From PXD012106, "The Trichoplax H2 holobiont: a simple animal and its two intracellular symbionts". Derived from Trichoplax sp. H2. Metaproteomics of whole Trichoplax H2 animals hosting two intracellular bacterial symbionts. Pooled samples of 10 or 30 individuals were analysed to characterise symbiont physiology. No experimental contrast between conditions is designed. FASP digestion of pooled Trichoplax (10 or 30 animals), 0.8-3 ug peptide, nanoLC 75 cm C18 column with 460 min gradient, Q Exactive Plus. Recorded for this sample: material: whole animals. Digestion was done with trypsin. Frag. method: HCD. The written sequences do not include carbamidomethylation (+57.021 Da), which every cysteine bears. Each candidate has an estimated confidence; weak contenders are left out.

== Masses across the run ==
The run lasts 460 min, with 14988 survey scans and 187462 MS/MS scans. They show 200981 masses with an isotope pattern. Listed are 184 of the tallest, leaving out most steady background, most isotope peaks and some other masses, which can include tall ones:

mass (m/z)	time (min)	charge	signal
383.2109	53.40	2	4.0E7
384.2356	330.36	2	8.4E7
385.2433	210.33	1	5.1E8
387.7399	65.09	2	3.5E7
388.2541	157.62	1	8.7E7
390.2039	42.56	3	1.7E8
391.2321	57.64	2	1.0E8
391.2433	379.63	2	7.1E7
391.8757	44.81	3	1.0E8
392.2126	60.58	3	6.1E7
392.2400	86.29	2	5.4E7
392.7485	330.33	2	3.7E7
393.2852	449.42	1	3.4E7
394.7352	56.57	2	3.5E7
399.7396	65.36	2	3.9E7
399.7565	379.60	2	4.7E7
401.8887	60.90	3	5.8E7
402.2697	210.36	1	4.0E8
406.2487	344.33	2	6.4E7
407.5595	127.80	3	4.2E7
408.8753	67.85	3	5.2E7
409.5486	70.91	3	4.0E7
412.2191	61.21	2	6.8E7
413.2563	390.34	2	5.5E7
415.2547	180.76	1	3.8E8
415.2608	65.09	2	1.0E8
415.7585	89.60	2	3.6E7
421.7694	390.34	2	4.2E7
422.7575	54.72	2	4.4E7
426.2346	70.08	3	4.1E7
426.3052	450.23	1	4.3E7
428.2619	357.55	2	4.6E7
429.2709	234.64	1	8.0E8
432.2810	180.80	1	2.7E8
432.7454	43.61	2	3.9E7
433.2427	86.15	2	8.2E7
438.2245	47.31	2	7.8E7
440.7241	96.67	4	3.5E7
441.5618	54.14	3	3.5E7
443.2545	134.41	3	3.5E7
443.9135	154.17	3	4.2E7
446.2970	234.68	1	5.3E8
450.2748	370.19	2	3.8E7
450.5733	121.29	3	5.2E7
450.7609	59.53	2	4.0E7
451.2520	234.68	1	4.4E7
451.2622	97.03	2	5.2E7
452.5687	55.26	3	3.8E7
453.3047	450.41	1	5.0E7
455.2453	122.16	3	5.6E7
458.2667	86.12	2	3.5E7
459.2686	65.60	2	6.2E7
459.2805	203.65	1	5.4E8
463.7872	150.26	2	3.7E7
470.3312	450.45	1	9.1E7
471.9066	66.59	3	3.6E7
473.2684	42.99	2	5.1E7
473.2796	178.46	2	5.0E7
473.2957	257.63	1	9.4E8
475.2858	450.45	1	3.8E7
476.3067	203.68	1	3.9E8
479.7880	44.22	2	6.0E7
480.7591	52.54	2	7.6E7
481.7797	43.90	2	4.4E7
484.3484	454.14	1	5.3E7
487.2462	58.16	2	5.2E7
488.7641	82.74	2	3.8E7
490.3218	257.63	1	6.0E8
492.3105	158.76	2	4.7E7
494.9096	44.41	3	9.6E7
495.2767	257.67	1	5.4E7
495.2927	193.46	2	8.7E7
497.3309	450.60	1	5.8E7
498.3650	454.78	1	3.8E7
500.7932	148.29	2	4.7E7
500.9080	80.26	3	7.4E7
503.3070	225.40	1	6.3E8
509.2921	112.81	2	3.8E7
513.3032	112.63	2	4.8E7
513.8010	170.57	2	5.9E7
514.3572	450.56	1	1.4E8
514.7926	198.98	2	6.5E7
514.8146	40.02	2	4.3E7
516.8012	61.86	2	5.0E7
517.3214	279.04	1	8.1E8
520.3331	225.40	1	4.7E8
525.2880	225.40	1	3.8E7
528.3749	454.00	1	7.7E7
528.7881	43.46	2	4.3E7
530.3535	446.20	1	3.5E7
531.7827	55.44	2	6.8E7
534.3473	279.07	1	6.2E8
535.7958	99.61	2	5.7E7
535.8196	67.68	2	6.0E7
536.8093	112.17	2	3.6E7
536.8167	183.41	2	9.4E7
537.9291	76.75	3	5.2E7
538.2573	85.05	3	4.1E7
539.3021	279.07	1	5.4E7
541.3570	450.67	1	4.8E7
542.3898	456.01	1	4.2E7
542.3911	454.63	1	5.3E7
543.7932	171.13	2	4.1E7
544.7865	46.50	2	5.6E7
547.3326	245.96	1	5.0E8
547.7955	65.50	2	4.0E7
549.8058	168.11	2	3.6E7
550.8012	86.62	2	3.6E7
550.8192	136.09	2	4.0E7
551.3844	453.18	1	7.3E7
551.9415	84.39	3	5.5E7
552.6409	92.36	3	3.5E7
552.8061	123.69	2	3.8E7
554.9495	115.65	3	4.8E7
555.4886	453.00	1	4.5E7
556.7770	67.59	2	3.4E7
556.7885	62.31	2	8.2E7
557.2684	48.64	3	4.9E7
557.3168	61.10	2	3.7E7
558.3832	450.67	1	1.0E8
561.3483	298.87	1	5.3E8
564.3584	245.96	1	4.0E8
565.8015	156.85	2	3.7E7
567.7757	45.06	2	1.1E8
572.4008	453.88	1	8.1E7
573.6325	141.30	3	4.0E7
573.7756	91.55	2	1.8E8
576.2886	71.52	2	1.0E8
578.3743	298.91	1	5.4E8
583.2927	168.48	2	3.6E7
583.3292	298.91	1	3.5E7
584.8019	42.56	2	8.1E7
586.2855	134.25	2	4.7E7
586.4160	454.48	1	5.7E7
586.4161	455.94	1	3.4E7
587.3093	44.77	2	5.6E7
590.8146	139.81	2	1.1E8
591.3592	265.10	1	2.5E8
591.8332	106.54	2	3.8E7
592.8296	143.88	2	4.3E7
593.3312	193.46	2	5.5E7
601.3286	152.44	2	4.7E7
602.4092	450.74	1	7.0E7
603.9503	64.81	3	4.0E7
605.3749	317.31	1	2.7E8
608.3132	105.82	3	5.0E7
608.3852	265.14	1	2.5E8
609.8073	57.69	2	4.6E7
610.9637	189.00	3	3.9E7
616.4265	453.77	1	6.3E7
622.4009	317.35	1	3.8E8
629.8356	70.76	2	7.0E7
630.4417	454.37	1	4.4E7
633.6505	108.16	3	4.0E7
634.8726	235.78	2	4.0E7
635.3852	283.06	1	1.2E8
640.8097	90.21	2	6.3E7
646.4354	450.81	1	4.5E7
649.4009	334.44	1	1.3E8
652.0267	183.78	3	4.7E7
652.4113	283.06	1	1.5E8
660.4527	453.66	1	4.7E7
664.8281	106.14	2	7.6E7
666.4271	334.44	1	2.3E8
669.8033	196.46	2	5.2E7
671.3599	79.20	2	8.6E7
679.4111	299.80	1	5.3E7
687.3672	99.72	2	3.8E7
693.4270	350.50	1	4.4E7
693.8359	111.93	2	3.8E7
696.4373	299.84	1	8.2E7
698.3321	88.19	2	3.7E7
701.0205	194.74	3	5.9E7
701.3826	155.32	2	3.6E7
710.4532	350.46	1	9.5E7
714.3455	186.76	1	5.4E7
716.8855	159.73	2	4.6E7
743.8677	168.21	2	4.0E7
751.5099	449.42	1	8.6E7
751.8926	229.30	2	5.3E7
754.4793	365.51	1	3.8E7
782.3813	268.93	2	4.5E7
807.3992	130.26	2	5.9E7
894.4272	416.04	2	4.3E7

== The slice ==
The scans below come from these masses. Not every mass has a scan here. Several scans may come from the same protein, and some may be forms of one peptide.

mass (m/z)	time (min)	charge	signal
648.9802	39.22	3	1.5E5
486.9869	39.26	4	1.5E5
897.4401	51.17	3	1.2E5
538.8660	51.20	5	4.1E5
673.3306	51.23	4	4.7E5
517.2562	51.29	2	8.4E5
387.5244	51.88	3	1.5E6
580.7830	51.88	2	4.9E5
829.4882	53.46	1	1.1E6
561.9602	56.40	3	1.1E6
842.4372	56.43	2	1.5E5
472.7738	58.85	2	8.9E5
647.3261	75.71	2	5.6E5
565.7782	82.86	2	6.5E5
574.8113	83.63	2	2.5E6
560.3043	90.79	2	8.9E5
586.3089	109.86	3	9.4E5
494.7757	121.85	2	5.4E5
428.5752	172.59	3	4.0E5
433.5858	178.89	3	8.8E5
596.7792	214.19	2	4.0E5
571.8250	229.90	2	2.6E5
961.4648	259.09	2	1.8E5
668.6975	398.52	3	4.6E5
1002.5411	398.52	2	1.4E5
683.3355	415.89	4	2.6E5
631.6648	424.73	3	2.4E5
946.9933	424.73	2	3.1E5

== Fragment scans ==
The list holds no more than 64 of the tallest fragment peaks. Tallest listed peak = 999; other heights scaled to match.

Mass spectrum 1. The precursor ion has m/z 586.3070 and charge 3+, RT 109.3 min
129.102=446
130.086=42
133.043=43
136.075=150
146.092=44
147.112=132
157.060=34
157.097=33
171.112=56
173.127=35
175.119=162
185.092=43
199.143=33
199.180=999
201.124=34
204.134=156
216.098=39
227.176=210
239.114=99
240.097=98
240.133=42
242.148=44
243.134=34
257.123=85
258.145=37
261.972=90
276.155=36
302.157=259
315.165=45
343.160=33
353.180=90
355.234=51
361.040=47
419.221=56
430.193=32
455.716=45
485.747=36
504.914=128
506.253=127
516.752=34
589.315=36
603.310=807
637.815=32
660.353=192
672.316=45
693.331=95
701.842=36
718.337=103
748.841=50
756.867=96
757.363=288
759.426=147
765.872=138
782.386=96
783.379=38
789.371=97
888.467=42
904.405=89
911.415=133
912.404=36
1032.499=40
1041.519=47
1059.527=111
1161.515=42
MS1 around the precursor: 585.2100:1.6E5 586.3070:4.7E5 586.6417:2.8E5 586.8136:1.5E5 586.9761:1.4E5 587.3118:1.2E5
Assigned peaks:
147.112: y(1)
204.134: y(2)
419.221: y(4)
506.253: y(5)
603.310: y(6)
302.157: y(6)(2+)
718.337: y(7)
789.371: y(8)
904.405: y(9)
1032.499: y(10)
516.752: y(10)(2+)
637.815: y(12)(2+)
701.842: y(13)(2+)
765.872: y(14)(2+)
227.176: b(2)
355.234: b(3)
129.102: y(1)-18
130.086: y(1)-17
315.165: y(3)-17
693.331: y(13)-17(2+)
756.867: y(14)-18(2+)
757.363: y(14)-17(2+)
199.180: a(2)
157.097: internal PS-28
185.092: internal PS
216.098: internal SQ
240.133: internal EK-18
242.148: internal IQ
243.134: internal LE
257.123: internal QQ
258.145: internal EK
430.193: internal KDAD
Top candidate: LIQQLEKDADPSSQGK - 99%
Source protein: Arginine--tRNA ligase, cytoplasmic (TRIADDRAFT_56467, B3RY80, Trichoplax adhaerens)

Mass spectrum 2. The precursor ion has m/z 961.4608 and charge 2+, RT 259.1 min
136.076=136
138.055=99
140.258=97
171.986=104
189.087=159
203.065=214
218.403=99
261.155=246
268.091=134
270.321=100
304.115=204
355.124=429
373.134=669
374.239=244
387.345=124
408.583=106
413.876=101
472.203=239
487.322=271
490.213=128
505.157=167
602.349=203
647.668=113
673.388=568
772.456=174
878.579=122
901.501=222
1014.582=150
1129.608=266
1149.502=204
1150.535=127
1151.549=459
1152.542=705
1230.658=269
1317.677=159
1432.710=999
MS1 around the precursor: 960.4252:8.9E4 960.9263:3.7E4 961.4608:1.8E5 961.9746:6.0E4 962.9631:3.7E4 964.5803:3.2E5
Assigned peaks:
261.155: y(2)
374.239: y(3)
487.322: y(4)
602.349: y(5)
673.388: y(6)
772.456: y(7)
901.501: y(8)
1014.582: y(9)
1129.608: y(10)
1230.658: y(11)
1317.677: y(12)
1432.710: y(13)
203.065: b(2)
304.115: b(3)
490.213: b(5)
373.134: b(4)-18
472.203: b(5)-18
189.087: internal TS
Top candidate: SDTSVDSTDIEVADILNK - 90%
Source protein: Spermatogenesis-associated protein 6 N-terminal domain-containing protein (TRIADDRAFT_59323, B3S4S0, Trichoplax adhaerens)

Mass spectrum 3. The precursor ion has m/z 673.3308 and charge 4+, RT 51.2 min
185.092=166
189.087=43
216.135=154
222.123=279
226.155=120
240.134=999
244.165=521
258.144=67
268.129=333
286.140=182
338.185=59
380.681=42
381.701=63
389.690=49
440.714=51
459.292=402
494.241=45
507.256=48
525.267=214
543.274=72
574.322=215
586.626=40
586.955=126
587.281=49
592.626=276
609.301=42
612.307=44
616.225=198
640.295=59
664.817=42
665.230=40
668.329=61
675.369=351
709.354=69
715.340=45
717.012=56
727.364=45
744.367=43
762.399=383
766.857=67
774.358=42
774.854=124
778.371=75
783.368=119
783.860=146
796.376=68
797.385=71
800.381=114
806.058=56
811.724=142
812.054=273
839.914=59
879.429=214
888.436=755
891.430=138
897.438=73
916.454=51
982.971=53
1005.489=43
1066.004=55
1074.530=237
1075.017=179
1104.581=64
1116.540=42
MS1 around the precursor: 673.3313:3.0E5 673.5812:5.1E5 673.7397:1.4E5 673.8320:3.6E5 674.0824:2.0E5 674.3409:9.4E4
Assigned peaks:
244.165: y(2)
459.292: y(4)
574.322: y(5)
675.369: y(6)
338.185: y(6)(2+)
762.399: y(7)
381.701: y(7)(2+)
891.430: y(8)
1005.489: y(9)
783.368: y(14)(2+)
839.914: y(15)(2+)
888.436: y(16)(2+)
592.626: y(16)(3+)
1074.530: y(20)(2+)
811.724: y(23)(3+)
258.144: b(2)
543.274: b(5)
727.364: b(7)
226.155: y(2)-18
494.241: y(9)-18(2+)
774.358: y(14)-18(2+)
774.854: y(14)-17(2+)
879.429: y(16)-18(2+)
1066.004: y(20)-17(2+)
1116.540: y(21)-17(2+)
240.134: b(2)-18
525.267: b(5)-18
709.354: b(7)-18
796.376: b(8)-18
897.438: b(9)-18
185.092: internal PS
189.087: internal ST
216.135: internal SK
268.129: internal PST-18
286.140: internal PST
812.054: y(23)(3+) 13C
Top candidate: EKPSTPSSTPLSKDETNESTDSKPK - 99%
Source protein: MAP7 domain-containing protein (TRIADDRAFT_56993, B3RX48, Trichoplax adhaerens)

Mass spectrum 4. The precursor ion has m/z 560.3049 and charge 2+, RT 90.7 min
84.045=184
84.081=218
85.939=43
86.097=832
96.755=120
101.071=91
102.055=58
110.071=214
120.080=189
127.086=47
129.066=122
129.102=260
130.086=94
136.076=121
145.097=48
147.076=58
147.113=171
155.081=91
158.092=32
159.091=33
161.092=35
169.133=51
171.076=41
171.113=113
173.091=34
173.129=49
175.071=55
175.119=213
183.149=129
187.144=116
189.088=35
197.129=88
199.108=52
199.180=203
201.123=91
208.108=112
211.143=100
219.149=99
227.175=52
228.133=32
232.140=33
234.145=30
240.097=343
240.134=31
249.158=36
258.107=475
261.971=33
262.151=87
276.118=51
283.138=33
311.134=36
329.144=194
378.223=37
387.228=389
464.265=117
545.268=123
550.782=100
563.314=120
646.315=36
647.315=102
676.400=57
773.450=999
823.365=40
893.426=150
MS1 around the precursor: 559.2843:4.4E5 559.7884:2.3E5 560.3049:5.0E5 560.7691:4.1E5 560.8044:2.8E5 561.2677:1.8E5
Assigned peaks:
175.119: y(1)
563.314: y(5)
676.400: y(6)
773.450: y(7)
387.228: y(7)(2+)
175.071: b(2)
276.118: b(3)
158.092: y(1)-17
378.223: y(7)-18(2+)
464.265: y(9)-18(2+)
258.107: b(3)-18
329.144: b(4)-18
147.076: a(2)
145.097: internal TA-28
155.081: internal TA-18
161.092: internal ST-28
171.076: internal ST-18
173.091: internal TA
173.129: internal LS-28
183.149: internal PL-28
189.088: internal ST
201.123: internal LS
211.143: internal PL
86.097: L/I immonium
Top candidate: SSTAPLSSTLR - 99%
Source protein: Spermatogenesis-associated protein 6 N-terminal domain-containing protein (TRIADDRAFT_59323, B3S4S0, Trichoplax adhaerens)

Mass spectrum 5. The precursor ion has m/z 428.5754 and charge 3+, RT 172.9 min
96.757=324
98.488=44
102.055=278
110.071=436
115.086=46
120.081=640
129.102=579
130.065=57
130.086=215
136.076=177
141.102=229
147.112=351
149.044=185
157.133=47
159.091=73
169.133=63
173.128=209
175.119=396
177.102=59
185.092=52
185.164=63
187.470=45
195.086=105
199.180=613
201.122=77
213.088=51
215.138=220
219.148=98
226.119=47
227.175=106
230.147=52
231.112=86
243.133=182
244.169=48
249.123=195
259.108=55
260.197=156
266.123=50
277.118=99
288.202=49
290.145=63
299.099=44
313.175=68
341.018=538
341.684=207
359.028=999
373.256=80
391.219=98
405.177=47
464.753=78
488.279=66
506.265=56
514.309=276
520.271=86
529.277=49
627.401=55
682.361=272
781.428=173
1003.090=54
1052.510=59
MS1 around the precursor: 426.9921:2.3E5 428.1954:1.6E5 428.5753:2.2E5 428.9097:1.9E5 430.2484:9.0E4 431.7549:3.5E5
Assigned peaks:
175.119: y(1)
373.256: y(3)
488.279: y(4)
313.175: y(5)(2+)
682.361: y(6)
341.684: y(6)(2+)
781.428: y(7)
391.219: y(7)(2+)
464.753: y(8)(2+)
529.277: y(9)(2+)
227.175: b(2)
520.271: y(9)-18(2+)
199.180: a(2)
102.055: E immonium
110.071: H immonium
120.081: F immonium
Top candidate: LLEFVGHDVVR - 99%
Source protein: Arginine--tRNA ligase, cytoplasmic (TRIADDRAFT_56467, B3RY80, Trichoplax adhaerens)

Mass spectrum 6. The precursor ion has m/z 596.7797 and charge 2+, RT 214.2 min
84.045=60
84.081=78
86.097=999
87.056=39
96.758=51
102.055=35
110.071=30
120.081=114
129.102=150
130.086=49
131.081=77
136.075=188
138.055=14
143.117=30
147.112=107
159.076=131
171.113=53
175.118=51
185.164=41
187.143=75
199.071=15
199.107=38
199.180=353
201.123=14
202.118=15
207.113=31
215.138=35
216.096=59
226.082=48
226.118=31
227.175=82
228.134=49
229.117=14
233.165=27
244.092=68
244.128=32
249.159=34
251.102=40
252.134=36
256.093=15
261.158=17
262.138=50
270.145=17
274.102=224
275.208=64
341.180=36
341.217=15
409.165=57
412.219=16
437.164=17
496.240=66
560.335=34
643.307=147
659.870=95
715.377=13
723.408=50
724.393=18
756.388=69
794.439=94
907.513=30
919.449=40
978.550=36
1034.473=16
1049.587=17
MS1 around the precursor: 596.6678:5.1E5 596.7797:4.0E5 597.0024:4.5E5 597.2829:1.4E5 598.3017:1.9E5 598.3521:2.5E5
Assigned peaks:
147.112: y(1)
262.138: y(2)
496.240: y(4)
643.307: y(5)
756.388: y(6)
919.449: y(7)
1034.473: y(8)
159.076: b(2)
274.102: b(3)
437.164: b(4)
129.102: y(1)-18
130.086: y(1)-17
244.128: y(2)-18
256.093: b(3)-18
131.081: a(2)
233.165: internal IF-28
261.158: internal IF
84.081: K-17 immonium
86.097: L/I immonium
120.081: F immonium
136.075: Y immonium
Top candidate: TGDYIFSFDK - 99%
Source protein: Arginine--tRNA ligase, cytoplasmic (TRIADDRAFT_56467, B3RY80, Trichoplax adhaerens)

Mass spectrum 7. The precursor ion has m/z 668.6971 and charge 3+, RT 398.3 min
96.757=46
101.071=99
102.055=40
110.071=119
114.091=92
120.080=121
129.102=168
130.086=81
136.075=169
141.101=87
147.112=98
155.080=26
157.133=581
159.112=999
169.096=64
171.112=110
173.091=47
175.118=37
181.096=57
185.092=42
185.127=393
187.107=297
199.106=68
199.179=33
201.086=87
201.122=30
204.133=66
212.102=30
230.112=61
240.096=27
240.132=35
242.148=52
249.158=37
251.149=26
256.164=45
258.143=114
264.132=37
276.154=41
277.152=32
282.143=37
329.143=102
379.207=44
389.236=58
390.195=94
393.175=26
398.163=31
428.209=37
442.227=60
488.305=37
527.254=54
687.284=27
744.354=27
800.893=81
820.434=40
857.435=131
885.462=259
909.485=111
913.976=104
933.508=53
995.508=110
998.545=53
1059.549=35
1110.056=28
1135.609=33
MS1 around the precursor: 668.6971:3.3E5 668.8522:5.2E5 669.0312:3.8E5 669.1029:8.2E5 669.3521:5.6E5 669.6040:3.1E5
Assigned peaks:
147.112: y(1)
276.154: y(2)
389.236: y(3)
488.305: y(4)
885.462: y(8)
998.545: y(9)
1135.609: y(10)
909.485: y(16)(2+)
187.107: b(2)
258.143: b(3)
129.102: y(1)-18
130.086: y(1)-17
169.096: b(2)-18
240.132: b(3)-18
159.112: a(2)
329.143: internal AEQ
379.207: internal IQH
398.163: internal PAND
428.209: internal VAEQ
442.227: internal AEQI
101.071: Q immonium
102.055: E immonium
110.071: H immonium
Top candidate: SVAEQIIQHLPANDVLEK - 99%
Source protein: Arginine--tRNA ligase, cytoplasmic (TRIADDRAFT_56467, B3RY80, Trichoplax adhaerens)

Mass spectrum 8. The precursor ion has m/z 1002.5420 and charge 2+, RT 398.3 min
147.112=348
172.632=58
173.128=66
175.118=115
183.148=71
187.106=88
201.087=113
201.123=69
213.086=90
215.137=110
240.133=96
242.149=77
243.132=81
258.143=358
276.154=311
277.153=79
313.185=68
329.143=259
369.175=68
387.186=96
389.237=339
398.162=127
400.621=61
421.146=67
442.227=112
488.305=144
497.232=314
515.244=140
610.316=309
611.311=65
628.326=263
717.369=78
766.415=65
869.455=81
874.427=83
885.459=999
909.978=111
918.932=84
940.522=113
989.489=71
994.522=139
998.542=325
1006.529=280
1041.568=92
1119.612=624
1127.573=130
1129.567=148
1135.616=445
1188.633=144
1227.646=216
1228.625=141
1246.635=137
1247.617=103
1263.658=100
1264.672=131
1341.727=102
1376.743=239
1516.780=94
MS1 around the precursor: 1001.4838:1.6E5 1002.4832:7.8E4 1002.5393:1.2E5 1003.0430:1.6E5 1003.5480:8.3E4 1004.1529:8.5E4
The same neutral mass as scan 7, in a different charge state and at about the same time. The peaks in common include scan 7's b(3), y(1), y(2), y(3), y(4), y(8), y(9) and y(10).
Assigned peaks:
147.112: y(1)
276.154: y(2)
389.237: y(3)
488.305: y(4)
717.369: y(6)
885.459: y(8)
998.542: y(9)
1135.616: y(10)
1263.658: y(11)
1376.743: y(12)
187.106: b(2)
258.143: b(3)
387.186: b(4)
515.244: b(5)
628.326: b(6)
869.455: b(8)
1006.529: b(9)
1119.612: b(10)
1516.780: b(14)
1246.635: y(11)-17
240.133: b(3)-18
369.175: b(4)-18
497.232: b(5)-18
610.316: b(6)-18
989.489: b(9)-17
201.087: internal AE
215.137: internal LE-28
242.149: internal QI
243.132: internal LE
329.143: internal AEQ
398.162: internal PAND
442.227: internal AEQI
Top candidate: SVAEQIIQHLPANDVLEK - 99%
Source protein: Arginine--tRNA ligase, cytoplasmic (TRIADDRAFT_56467, B3RY80, Trichoplax adhaerens)

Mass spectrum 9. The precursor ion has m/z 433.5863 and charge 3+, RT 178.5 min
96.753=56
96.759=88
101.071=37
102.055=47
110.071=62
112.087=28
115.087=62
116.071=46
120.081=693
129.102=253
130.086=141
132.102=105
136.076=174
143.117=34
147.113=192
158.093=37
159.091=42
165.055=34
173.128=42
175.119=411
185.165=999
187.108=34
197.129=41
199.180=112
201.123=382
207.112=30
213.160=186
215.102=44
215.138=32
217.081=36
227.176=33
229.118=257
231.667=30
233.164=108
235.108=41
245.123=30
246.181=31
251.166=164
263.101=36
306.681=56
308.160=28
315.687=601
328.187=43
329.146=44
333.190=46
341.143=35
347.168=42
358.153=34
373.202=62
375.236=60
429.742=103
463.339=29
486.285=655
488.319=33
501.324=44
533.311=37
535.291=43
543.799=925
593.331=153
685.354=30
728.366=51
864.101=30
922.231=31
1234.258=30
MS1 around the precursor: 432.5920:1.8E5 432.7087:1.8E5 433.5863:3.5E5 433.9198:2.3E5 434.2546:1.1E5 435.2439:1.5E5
Assigned peaks:
175.119: y(1)
501.324: y(4)
251.166: y(4)(2+)
315.687: y(5)(2+)
373.202: y(6)(2+)
429.742: y(7)(2+)
486.285: y(8)(2+)
543.799: y(9)(2+)
593.331: y(10)(2+)
213.160: b(2)
328.187: b(3)
158.093: y(1)-17
306.681: y(5)-18(2+)
728.366: y(6)-17
185.165: a(2)
187.108: internal VD-28
199.180: internal LL-28
201.123: internal DL-28
215.102: internal VD
227.176: internal LL
229.118: internal DL
102.055: E immonium
112.087: R-17 immonium
Top candidate: LVDLLDEGIRR - 99%
Source protein: Arginine--tRNA ligase, cytoplasmic (TRIADDRAFT_56467, B3RY80, Trichoplax adhaerens)

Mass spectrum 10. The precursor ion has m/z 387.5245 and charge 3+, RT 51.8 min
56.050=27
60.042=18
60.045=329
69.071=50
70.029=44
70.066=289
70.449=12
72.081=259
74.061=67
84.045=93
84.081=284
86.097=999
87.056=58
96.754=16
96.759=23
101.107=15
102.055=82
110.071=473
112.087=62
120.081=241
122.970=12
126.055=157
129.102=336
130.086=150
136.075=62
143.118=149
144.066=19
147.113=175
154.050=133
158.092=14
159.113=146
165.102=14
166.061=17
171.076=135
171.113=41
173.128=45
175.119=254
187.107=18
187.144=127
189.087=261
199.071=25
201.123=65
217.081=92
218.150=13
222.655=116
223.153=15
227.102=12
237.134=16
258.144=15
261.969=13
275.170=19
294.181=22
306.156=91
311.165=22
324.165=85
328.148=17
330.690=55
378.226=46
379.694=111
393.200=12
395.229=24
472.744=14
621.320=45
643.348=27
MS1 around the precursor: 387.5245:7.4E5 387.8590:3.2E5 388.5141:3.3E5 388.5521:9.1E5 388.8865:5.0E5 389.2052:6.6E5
Assigned peaks:
147.113: y(1)
74.061: y(1)(2+)
294.181: y(2)
395.229: y(3)
621.320: y(5)
311.165: y(5)(2+)
379.694: y(6)(2+)
472.744: y(8)(2+)
217.081: b(2)
129.102: y(1)-18
130.086: y(1)-17
199.071: b(2)-18
60.045: a(1)
189.087: a(2)
306.156: internal SVH-18
324.165: internal SVH
328.148: internal PET
70.066: P immonium
72.081: V immonium
84.045: E-18 immonium
84.081: K-17 immonium
101.107: K immonium
102.055: E immonium
110.071: H immonium
120.081: F immonium
Top candidate: SESVHPETFK - 99%
Source protein: RRM domain-containing protein (TRIADDRAFT_6541, B3S8Q0, Trichoplax adhaerens)

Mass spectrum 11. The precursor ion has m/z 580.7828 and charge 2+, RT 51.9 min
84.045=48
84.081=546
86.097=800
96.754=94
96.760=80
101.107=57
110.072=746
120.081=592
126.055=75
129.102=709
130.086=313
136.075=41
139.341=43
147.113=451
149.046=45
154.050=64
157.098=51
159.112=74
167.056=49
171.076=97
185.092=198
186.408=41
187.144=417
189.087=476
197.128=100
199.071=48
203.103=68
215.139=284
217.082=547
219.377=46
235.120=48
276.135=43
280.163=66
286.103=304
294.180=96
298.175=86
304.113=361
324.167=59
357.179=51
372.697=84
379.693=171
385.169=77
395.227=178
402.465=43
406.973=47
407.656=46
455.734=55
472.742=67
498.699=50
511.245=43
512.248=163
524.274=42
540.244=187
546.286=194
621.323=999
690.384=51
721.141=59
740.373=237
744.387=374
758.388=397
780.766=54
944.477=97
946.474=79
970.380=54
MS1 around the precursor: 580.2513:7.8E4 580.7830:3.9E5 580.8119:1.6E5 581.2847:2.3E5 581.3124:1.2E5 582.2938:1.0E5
The same neutral mass as scan 10, at another charge and at about the same time. Shared peaks include that scan's b(2), y(1), y(2), y(3), y(5), y(6)(2+) and y(8)(2+).
Assigned peaks:
147.113: y(1)
294.180: y(2)
395.227: y(3)
524.274: y(4)
621.323: y(5)
758.388: y(6)
379.693: y(6)(2+)
944.477: y(8)
472.742: y(8)(2+)
217.082: b(2)
304.113: b(3)
540.244: b(5)
129.102: y(1)-18
130.086: y(1)-17
740.373: y(6)-18
199.071: b(2)-18
286.103: b(3)-18
385.169: b(4)-18
189.087: a(2)
512.248: a(5)
235.120: internal HP
324.167: internal SVH
84.045: E-18 immonium
84.081: K-17 immonium
101.107: K immonium
110.072: H immonium
120.081: F immonium
Top candidate: SESVHPETFK - 99%
Source protein: RRM domain-containing protein (TRIADDRAFT_6541, B3S8Q0, Trichoplax adhaerens)

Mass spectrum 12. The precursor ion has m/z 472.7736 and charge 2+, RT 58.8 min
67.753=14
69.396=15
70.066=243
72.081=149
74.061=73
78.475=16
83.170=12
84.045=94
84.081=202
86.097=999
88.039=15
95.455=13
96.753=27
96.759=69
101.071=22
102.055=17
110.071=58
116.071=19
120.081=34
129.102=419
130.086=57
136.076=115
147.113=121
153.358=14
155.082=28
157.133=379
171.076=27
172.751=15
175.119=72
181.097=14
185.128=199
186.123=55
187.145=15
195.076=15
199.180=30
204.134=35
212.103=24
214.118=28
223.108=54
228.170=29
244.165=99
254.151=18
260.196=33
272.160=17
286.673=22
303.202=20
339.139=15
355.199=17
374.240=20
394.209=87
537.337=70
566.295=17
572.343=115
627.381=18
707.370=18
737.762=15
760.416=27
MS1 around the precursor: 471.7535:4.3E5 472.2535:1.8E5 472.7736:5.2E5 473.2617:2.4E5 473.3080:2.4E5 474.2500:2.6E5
Assigned peaks:
147.113: y(1)
204.134: y(2)
303.202: y(3)
374.240: y(4)
572.343: y(6)
286.673: y(6)(2+)
760.416: y(8)
185.128: b(2)
272.160: b(3)
129.102: y(1)-18
130.086: y(1)-17
186.123: y(2)-18
254.151: b(3)-18
355.199: b(4)-18
157.133: a(2)
244.165: a(3)
70.066: P immonium
72.081: V immonium
74.061: T immonium
84.081: K-17 immonium
86.097: L/I immonium
Top candidate: LASTPTAVGK - 99%
Source protein: Spermatogenesis-associated protein 6 N-terminal domain-containing protein (TRIADDRAFT_59323, B3S4S0, Trichoplax adhaerens)

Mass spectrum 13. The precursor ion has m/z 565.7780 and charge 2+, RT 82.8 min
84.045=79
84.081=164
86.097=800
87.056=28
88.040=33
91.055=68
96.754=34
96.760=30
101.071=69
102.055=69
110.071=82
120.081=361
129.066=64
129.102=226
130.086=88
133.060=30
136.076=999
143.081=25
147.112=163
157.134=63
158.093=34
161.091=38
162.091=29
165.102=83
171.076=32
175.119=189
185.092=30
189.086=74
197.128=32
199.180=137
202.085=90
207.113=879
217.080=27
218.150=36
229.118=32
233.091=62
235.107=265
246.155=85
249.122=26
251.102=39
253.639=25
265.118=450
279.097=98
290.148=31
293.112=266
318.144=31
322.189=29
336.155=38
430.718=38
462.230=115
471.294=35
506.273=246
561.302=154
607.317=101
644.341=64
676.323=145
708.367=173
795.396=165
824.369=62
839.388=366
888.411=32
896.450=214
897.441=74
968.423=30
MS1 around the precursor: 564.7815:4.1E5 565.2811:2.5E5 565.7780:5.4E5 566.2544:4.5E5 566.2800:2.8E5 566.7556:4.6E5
Assigned peaks:
175.119: y(1)
506.273: y(4)
607.317: y(5)
708.367: y(6)
795.396: y(7)
896.450: y(8)
235.107: b(2)
336.155: b(3)
158.093: y(1)-17
318.144: b(3)-18
207.113: a(2)
161.091: internal TS-28
171.076: internal TS-18
189.086: internal TS
249.122: internal FT
120.081: F immonium
136.076: Y immonium
Top candidate: SFTSTTPAYR - 99%
Source protein: Spermatogenesis-associated protein 6 N-terminal domain-containing protein (TRIADDRAFT_59323, B3S4S0, Trichoplax adhaerens)
Further peaks fit a co-eluting peptide: YEYDVSEAR, charge 2, m/z 566.25; its peaks: y(2) 246.155, b(2) 293.112, y(4) 462.230, y(5) 561.302, y(6) 676.323, y(7) 839.388

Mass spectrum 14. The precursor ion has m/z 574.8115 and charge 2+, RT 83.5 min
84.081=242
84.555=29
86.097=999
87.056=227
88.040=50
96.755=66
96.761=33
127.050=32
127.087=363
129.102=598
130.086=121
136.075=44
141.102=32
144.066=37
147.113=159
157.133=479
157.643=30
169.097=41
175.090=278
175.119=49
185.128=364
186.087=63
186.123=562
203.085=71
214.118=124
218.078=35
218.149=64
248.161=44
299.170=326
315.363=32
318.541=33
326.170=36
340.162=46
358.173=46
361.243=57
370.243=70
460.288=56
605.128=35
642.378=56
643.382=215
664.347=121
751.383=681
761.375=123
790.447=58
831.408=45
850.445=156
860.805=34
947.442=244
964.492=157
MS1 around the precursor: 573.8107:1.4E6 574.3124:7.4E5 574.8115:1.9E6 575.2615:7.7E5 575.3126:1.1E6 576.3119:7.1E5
Assigned peaks:
147.113: y(1)
248.161: y(2)
361.243: y(3)
664.347: y(6)
751.383: y(7)
850.445: y(8)
964.492: y(9)
185.128: b(2)
299.170: b(3)
129.102: y(1)-18
130.086: y(1)-17
157.133: a(2)
186.087: internal AN
186.123: internal NV-28
214.118: internal NV
84.081: K-17 immonium
86.097: L/I immonium
87.056: N immonium
Top candidate: LANVSSSELTK - 99%
Source protein: Arginine--tRNA ligase, cytoplasmic (TRIADDRAFT_56467, B3RY80, Trichoplax adhaerens)

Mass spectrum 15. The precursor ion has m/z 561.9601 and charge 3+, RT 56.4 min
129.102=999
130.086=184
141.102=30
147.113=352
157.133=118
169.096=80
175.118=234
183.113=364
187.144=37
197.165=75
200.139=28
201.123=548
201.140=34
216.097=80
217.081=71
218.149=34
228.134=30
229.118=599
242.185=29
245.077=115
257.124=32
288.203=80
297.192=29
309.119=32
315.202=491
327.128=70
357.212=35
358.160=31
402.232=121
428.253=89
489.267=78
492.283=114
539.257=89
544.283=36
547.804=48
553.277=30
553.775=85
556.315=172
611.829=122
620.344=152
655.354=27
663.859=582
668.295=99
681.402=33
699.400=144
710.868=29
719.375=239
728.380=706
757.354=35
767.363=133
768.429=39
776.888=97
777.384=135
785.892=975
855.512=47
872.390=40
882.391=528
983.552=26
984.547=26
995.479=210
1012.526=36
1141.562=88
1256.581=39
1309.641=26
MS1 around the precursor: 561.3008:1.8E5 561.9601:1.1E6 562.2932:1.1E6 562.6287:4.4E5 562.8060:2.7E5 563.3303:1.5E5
Assigned peaks:
147.113: y(1)
218.149: y(2)
315.202: y(3)
402.232: y(4)
489.267: y(5)
699.400: y(7)
855.512: y(8)
428.253: y(8)(2+)
983.552: y(9)
492.283: y(9)(2+)
556.315: y(10)(2+)
620.344: y(11)(2+)
663.859: y(12)(2+)
728.380: y(13)(2+)
785.892: y(14)(2+)
229.118: b(2)
358.160: b(3)
129.102: y(1)-18
130.086: y(1)-17
200.139: y(2)-18
297.192: y(3)-18
547.804: y(10)-17(2+)
611.829: y(11)-17(2+)
719.375: y(13)-18(2+)
776.888: y(14)-18(2+)
777.384: y(14)-17(2+)
201.123: a(2)
141.102: internal PA-28
169.096: internal PA
216.097: internal SQ
217.081: internal ES
245.077: internal DE
257.124: internal QQ
984.547: y(9) 13C
Top candidate: LDESQQQRPLSSPAK - 99%
Source protein: MAP7 domain-containing protein (TRIADDRAFT_56993, B3RX48, Trichoplax adhaerens)

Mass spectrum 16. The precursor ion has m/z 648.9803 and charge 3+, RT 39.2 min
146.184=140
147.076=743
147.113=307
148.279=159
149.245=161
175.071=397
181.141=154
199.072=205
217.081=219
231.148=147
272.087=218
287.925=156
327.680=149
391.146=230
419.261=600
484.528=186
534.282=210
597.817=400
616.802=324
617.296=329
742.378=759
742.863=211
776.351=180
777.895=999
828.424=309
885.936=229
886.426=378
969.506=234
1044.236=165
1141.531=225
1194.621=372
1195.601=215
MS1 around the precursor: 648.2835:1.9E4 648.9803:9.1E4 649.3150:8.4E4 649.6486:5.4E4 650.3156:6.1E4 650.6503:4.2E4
Assigned peaks:
147.113: y(1)
419.261: y(4)
534.282: y(5)
969.506: y(9)
1194.621: y(11)
597.817: y(11)(2+)
742.378: y(14)(2+)
777.895: y(15)(2+)
828.424: y(16)(2+)
885.936: y(17)(2+)
175.071: b(2)
391.146: b(4)
272.087: b(3)-18
147.076: a(2)
199.072: internal DT-18
217.081: internal DT
Top candidate: SSDTASTTPQHNLAN[+0.9840]GSKK - 98%
Source protein: MAP7 domain-containing protein (TRIADDRAFT_56993, B3RX48, Trichoplax adhaerens)

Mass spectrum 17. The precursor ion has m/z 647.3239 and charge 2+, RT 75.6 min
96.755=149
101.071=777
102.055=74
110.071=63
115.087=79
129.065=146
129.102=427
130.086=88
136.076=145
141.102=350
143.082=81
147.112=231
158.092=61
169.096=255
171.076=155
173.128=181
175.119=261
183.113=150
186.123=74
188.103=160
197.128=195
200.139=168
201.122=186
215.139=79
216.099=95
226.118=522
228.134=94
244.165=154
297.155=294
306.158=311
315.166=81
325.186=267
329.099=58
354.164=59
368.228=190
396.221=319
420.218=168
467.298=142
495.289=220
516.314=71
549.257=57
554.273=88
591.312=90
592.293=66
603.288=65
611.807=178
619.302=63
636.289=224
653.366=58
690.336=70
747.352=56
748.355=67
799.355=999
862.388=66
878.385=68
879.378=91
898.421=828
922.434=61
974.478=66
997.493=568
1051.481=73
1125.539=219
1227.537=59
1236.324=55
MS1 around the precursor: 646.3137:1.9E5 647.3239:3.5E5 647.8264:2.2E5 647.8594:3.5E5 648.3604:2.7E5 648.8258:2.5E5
Assigned peaks:
175.119: y(1)
420.218: y(4)
549.257: y(5)
636.289: y(6)
799.355: y(7)
898.421: y(8)
997.493: y(9)
1125.539: y(10)
611.807: y(11)(2+)
169.096: b(2)
297.155: b(3)
396.221: b(4)
495.289: b(5)
158.092: y(1)-17
554.273: y(10)-18(2+)
603.288: y(11)-17(2+)
141.102: a(2)
368.228: a(4)
467.298: a(5)
200.139: internal QV-28
226.118: internal PQ
228.134: internal QV
325.186: internal PQV
101.071: Q immonium
102.055: E immonium
136.076: Y immonium
Top candidate: APQVVYSEASSR - 99%
Source protein: Uncharacterized protein (TRIADDRAFT_25995, B3RY95, Trichoplax adhaerens)

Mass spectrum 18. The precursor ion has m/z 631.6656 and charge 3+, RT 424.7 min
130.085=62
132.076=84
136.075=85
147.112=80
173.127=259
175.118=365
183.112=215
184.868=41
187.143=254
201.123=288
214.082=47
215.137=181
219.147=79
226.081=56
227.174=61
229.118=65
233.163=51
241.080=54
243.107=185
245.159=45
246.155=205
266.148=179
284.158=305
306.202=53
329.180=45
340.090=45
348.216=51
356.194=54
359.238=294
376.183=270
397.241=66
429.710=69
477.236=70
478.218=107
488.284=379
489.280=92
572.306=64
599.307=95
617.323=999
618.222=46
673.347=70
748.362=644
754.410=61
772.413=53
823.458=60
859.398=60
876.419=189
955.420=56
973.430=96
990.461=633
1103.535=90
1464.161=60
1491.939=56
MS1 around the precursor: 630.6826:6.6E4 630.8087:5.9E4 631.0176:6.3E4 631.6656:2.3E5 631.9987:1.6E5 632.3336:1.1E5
Assigned peaks:
175.118: y(1)
246.155: y(2)
359.238: y(3)
488.284: y(4)
617.323: y(5)
748.362: y(6)
876.419: y(7)
990.461: y(8)
201.123: b(2)
599.307: y(5)-18
859.398: y(7)-17
429.710: y(7)-18(2+)
973.430: y(8)-17
183.112: b(2)-18
284.158: b(3)-18
397.241: b(4)-18
772.413: b(7)-18
173.127: a(2)
187.143: internal TL-28
215.137: internal TL
227.174: internal LI
229.118: internal DL
243.107: internal NQ
356.194: internal INQ
376.183: internal LFD
477.236: internal TLFD
Top candidate: VTTLFDLINQMEEIAR - 99%
Source protein: Uncharacterized protein (TRIADDRAFT_25995, B3RY95, Trichoplax adhaerens)

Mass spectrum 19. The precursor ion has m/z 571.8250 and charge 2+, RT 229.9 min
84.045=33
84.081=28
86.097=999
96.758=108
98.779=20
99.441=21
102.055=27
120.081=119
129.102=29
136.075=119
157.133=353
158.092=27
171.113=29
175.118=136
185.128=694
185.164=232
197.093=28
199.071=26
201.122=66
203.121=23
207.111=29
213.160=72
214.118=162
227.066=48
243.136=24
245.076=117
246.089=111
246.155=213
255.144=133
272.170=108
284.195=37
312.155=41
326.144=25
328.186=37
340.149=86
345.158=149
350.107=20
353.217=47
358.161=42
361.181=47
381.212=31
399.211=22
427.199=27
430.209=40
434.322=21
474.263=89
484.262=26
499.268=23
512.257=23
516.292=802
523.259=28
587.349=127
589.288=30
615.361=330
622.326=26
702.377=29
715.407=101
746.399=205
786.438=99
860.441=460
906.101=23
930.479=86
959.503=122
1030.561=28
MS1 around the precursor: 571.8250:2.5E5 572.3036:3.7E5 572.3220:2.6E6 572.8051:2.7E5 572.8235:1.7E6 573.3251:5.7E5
Compared with scan 9, this peptide measures about 156.10 Da lighter. Recurring here: scan 9's b(2), b(3) and y(1).
Assigned peaks:
175.118: y(1)
474.263: y(4)
589.288: y(5)
702.377: y(6)
930.479: y(8)
213.160: b(2)
328.186: b(3)
158.092: y(1)-17
185.164: a(2)
84.045: E-18 immonium
86.097: L/I immonium
102.055: E immonium
Top candidate: LVDLLDEGIR - 99%
Source protein: Arginine--tRNA ligase, cytoplasmic (TRIADDRAFT_56467, B3RY80, Trichoplax adhaerens)
Further peaks fit a co-eluting peptide: EDLAQLLDAR, charge 2, m/z 572.30; its peaks: b(2) 245.076, y(2) 246.155, b(3) 358.161, y(3) 361.181, y(5) 587.349, y(6) 715.407, y(7) 786.438

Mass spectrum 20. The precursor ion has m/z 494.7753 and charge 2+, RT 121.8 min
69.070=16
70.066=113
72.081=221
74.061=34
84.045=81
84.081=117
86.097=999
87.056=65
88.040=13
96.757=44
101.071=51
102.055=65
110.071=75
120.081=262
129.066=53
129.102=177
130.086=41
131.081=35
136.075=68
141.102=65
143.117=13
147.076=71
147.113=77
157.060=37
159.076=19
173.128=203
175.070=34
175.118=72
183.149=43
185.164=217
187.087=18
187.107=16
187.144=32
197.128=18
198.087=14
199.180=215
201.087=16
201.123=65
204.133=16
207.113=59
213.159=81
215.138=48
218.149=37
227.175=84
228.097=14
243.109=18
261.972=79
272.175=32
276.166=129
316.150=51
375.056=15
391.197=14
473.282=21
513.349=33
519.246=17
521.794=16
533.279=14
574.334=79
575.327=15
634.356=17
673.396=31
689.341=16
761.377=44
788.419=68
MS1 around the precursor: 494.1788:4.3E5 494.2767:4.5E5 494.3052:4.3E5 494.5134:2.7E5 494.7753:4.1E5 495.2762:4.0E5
Assigned peaks:
175.118: y(1)
473.282: y(4)
574.334: y(5)
673.396: y(6)
788.419: y(7)
201.123: b(2)
316.150: b(3)
173.128: a(2)
72.081: V immonium
74.061: T immonium
86.097: L/I immonium
87.056: N immonium
88.040: D immonium
Top candidate: SLDVTANIR - 98%
Source protein: Spermatogenesis-associated protein 6 N-terminal domain-containing protein (TRIADDRAFT_59323, B3S4S0, Trichoplax adhaerens)

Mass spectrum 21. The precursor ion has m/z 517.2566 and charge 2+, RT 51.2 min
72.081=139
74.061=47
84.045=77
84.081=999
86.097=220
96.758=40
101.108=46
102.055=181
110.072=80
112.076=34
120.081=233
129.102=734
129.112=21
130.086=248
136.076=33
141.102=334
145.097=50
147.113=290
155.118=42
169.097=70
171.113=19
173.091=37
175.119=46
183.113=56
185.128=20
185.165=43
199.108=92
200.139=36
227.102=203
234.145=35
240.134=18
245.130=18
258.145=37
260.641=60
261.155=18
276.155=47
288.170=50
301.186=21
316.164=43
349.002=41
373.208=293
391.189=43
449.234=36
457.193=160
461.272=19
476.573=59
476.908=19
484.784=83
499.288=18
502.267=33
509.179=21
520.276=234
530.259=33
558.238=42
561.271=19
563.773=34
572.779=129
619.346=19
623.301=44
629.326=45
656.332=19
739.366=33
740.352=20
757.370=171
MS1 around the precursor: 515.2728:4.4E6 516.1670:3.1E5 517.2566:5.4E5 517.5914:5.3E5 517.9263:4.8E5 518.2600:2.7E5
Assigned peaks:
147.113: y(1)
276.155: y(2)
258.145: b(2)
629.326: b(5)
129.102: y(1)-18
130.086: y(1)-17
240.134: b(2)-18
740.352: b(6)-18
101.108: a(1)
84.045: E-18 immonium
84.081: K-17 immonium
86.097: L/I immonium
102.055: E immonium
Top candidate: KELEEEEK - 90%
Source protein: MAP7 domain-containing protein (TRIADDRAFT_56993, B3RX48, Trichoplax adhaerens)

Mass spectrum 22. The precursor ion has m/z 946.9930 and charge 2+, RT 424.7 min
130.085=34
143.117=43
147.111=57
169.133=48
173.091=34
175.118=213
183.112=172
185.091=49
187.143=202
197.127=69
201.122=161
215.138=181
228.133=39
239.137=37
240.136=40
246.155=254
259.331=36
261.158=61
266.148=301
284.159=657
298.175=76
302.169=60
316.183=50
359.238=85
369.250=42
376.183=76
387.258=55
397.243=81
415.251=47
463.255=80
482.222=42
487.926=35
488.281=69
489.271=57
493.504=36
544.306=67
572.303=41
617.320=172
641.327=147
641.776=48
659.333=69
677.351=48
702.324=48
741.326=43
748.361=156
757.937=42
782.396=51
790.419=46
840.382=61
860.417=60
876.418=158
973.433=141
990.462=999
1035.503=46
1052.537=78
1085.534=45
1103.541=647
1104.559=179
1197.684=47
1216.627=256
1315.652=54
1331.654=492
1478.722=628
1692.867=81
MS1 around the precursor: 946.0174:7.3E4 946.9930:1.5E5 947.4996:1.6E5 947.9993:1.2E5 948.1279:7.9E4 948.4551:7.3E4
The same neutral mass as scan 18, at another charge and at about the same time. The peaks in common include scan 18's y(1), y(2), y(3), y(4), y(5), y(6), y(7) and y(8).
Assigned peaks:
175.118: y(1)
246.155: y(2)
359.238: y(3)
488.281: y(4)
617.320: y(5)
748.361: y(6)
876.418: y(7)
990.462: y(8)
1103.541: y(9)
1216.627: y(10)
1331.654: y(11)
1478.722: y(12)
1692.867: y(14)
201.122: b(2)
302.169: b(3)
415.251: b(4)
677.351: b(6)
973.433: y(8)-17
1085.534: y(9)-18
183.112: b(2)-18
284.159: b(3)-18
397.243: b(4)-18
544.306: b(5)-18
659.333: b(6)-18
387.258: a(4)
187.143: internal TL-28
197.127: internal TL-18
215.138: internal TL
228.133: internal IN
261.158: internal LF
298.175: internal TTL-18
316.183: internal TTL
376.183: internal LFD
463.255: internal TTLF
489.271: internal LFDL
Top candidate: VTTLFDLINQMEEIAR - 99%
Source protein: Uncharacterized protein (TRIADDRAFT_25995, B3RY95, Trichoplax adhaerens)

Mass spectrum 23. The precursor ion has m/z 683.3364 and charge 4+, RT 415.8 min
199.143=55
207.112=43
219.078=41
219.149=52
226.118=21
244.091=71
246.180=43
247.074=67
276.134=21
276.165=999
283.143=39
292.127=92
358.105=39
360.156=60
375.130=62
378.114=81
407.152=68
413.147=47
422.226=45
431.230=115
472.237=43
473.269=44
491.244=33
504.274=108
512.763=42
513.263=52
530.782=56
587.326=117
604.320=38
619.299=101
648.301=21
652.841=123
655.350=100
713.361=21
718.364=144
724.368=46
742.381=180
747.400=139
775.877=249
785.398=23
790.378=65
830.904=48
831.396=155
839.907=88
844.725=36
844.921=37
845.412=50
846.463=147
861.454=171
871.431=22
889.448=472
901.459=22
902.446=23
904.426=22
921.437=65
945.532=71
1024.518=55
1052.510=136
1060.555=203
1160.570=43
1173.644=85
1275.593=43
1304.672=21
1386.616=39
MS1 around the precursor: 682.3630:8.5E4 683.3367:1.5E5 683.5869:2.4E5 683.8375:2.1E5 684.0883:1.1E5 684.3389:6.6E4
Assigned peaks:
276.165: y(2)
504.274: y(4)
619.299: y(5)
747.400: y(6)
846.463: y(7)
945.532: y(8)
473.269: y(8)(2+)
1060.555: y(9)
530.782: y(9)(2+)
1173.644: y(10)
587.326: y(10)(2+)
1304.672: y(11)
652.841: y(11)(2+)
718.364: y(12)(2+)
775.877: y(13)(2+)
839.907: y(14)(2+)
921.437: y(15)(2+)
844.725: y(21)(3+)
199.143: b(2)
655.350: b(6)
742.381: b(7)
889.448: b(8)
1052.510: b(9)
648.301: b(11)(2+)
830.904: y(14)-18(2+)
831.396: y(14)-17(2+)
724.368: b(7)-18
871.431: b(8)-18
861.454: a(8)
1024.518: a(9)
219.078: internal DM-28
244.091: internal QD
247.074: internal DM
292.127: internal YQ
360.156: internal MID
375.130: internal QDM
378.114: internal DMM
407.152: internal YQD
472.237: internal KDLD
Top candidate: VVNRGESFYQDMMIDVVKDLDTR - 99%
Source protein: Arginine--tRNA ligase, cytoplasmic (TRIADDRAFT_56467, B3RY80, Trichoplax adhaerens)

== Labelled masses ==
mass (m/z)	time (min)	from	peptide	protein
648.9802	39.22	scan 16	SSDTASTTPQHNLAN[+0.9840]GSKK	MAP7 domain-containing protein (B3RX48)
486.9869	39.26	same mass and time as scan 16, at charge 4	SSDTASTTPQHNLAN[+0.9840]GSKK	MAP7 domain-containing protein (B3RX48)
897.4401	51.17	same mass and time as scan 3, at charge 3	EKPSTPSSTPLSKDETNESTDSKPK	MAP7 domain-containing protein (B3RX48)
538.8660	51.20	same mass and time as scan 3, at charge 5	EKPSTPSSTPLSKDETNESTDSKPK	MAP7 domain-containing protein (B3RX48)
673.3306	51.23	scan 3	EKPSTPSSTPLSKDETNESTDSKPK	MAP7 domain-containing protein (B3RX48)
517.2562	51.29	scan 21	KELEEEEK	MAP7 domain-containing protein (B3RX48)
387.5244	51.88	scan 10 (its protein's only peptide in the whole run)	SESVHPETFK	RRM domain-containing protein (B3S8Q0) (rests on one peptide)
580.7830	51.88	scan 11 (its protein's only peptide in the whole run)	SESVHPETFK	RRM domain-containing protein (B3S8Q0) (rests on one peptide)
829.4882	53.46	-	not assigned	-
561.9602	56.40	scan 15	LDESQQQRPLSSPAK	MAP7 domain-containing protein (B3RX48)
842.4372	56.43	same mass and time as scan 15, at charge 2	LDESQQQRPLSSPAK	MAP7 domain-containing protein (B3RX48)
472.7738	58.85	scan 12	LASTPTAVGK	Spermatogenesis-associated protein 6 N-terminal domain-containing protein (B3S4S0)
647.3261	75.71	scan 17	APQVVYSEASSR	Uncharacterized protein (B3RY95)
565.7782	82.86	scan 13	SFTSTTPAYR	Spermatogenesis-associated protein 6 N-terminal domain-containing protein (B3S4S0)
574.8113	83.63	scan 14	LANVSSSELTK	Arginine--tRNA ligase, cytoplasmic (B3RY80)
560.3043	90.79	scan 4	SSTAPLSSTLR	Spermatogenesis-associated protein 6 N-terminal domain-containing protein (B3S4S0)
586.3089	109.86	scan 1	LIQQLEKDADPSSQGK	Arginine--tRNA ligase, cytoplasmic (B3RY80)
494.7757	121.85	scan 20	SLDVTANIR	Spermatogenesis-associated protein 6 N-terminal domain-containing protein (B3S4S0)
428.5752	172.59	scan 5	LLEFVGHDVVR	Arginine--tRNA ligase, cytoplasmic (B3RY80)
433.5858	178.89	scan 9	LVDLLDEGIRR	Arginine--tRNA ligase, cytoplasmic (B3RY80)
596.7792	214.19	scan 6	TGDYIFSFDK	Arginine--tRNA ligase, cytoplasmic (B3RY80)
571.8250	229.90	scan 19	LVDLLDEGIR	Arginine--tRNA ligase, cytoplasmic (B3RY80)
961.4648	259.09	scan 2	SDTSVDSTDIEVADILNK	Spermatogenesis-associated protein 6 N-terminal domain-containing protein (B3S4S0)
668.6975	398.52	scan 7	SVAEQIIQHLPANDVLEK	Arginine--tRNA ligase, cytoplasmic (B3RY80)
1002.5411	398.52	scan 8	SVAEQIIQHLPANDVLEK	Arginine--tRNA ligase, cytoplasmic (B3RY80)
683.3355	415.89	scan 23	VVNRGESFYQDMMIDVVKDLDTR	Arginine--tRNA ligase, cytoplasmic (B3RY80)
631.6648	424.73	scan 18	VTTLFDLINQMEEIAR	Uncharacterized protein (B3RY95)
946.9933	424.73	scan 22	VTTLFDLINQMEEIAR	Uncharacterized protein (B3RY95)

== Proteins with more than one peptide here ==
- Scans 1, 5, 6, 7, 8, 9, 14, 19 and 23: 8 peptides of Arginine--tRNA ligase, cytoplasmic (TRIADDRAFT_56467, B3RY80, Trichoplax adhaerens). These scans cover residues 25-40, 144-161, 232-242, 338-360, 470-480, 521-530 and 555-565 of its 668 residues.
- Scans 2, 4, 12, 13 and 20: 5 peptides of Spermatogenesis-associated protein 6 N-terminal domain-containing protein (TRIADDRAFT_59323, B3S4S0, Trichoplax adhaerens). These scans cover residues 5-13, 147-164, 194-204, 238-247 and 256-265 of its 402 residues.
- Scans 3, 15, 16 and 21: 4 peptides of MAP7 domain-containing protein (TRIADDRAFT_56993, B3RX48, Trichoplax adhaerens). These scans cover residues 112-126, 484-502, 574-598 and 740-747 of its 1023 residues.
- Scans 17, 18 and 22: 2 peptides of Uncharacterized protein (TRIADDRAFT_25995, B3RY95, Trichoplax adhaerens). These scans cover residues 819-834 and 1093-1104 of its 1218 residues.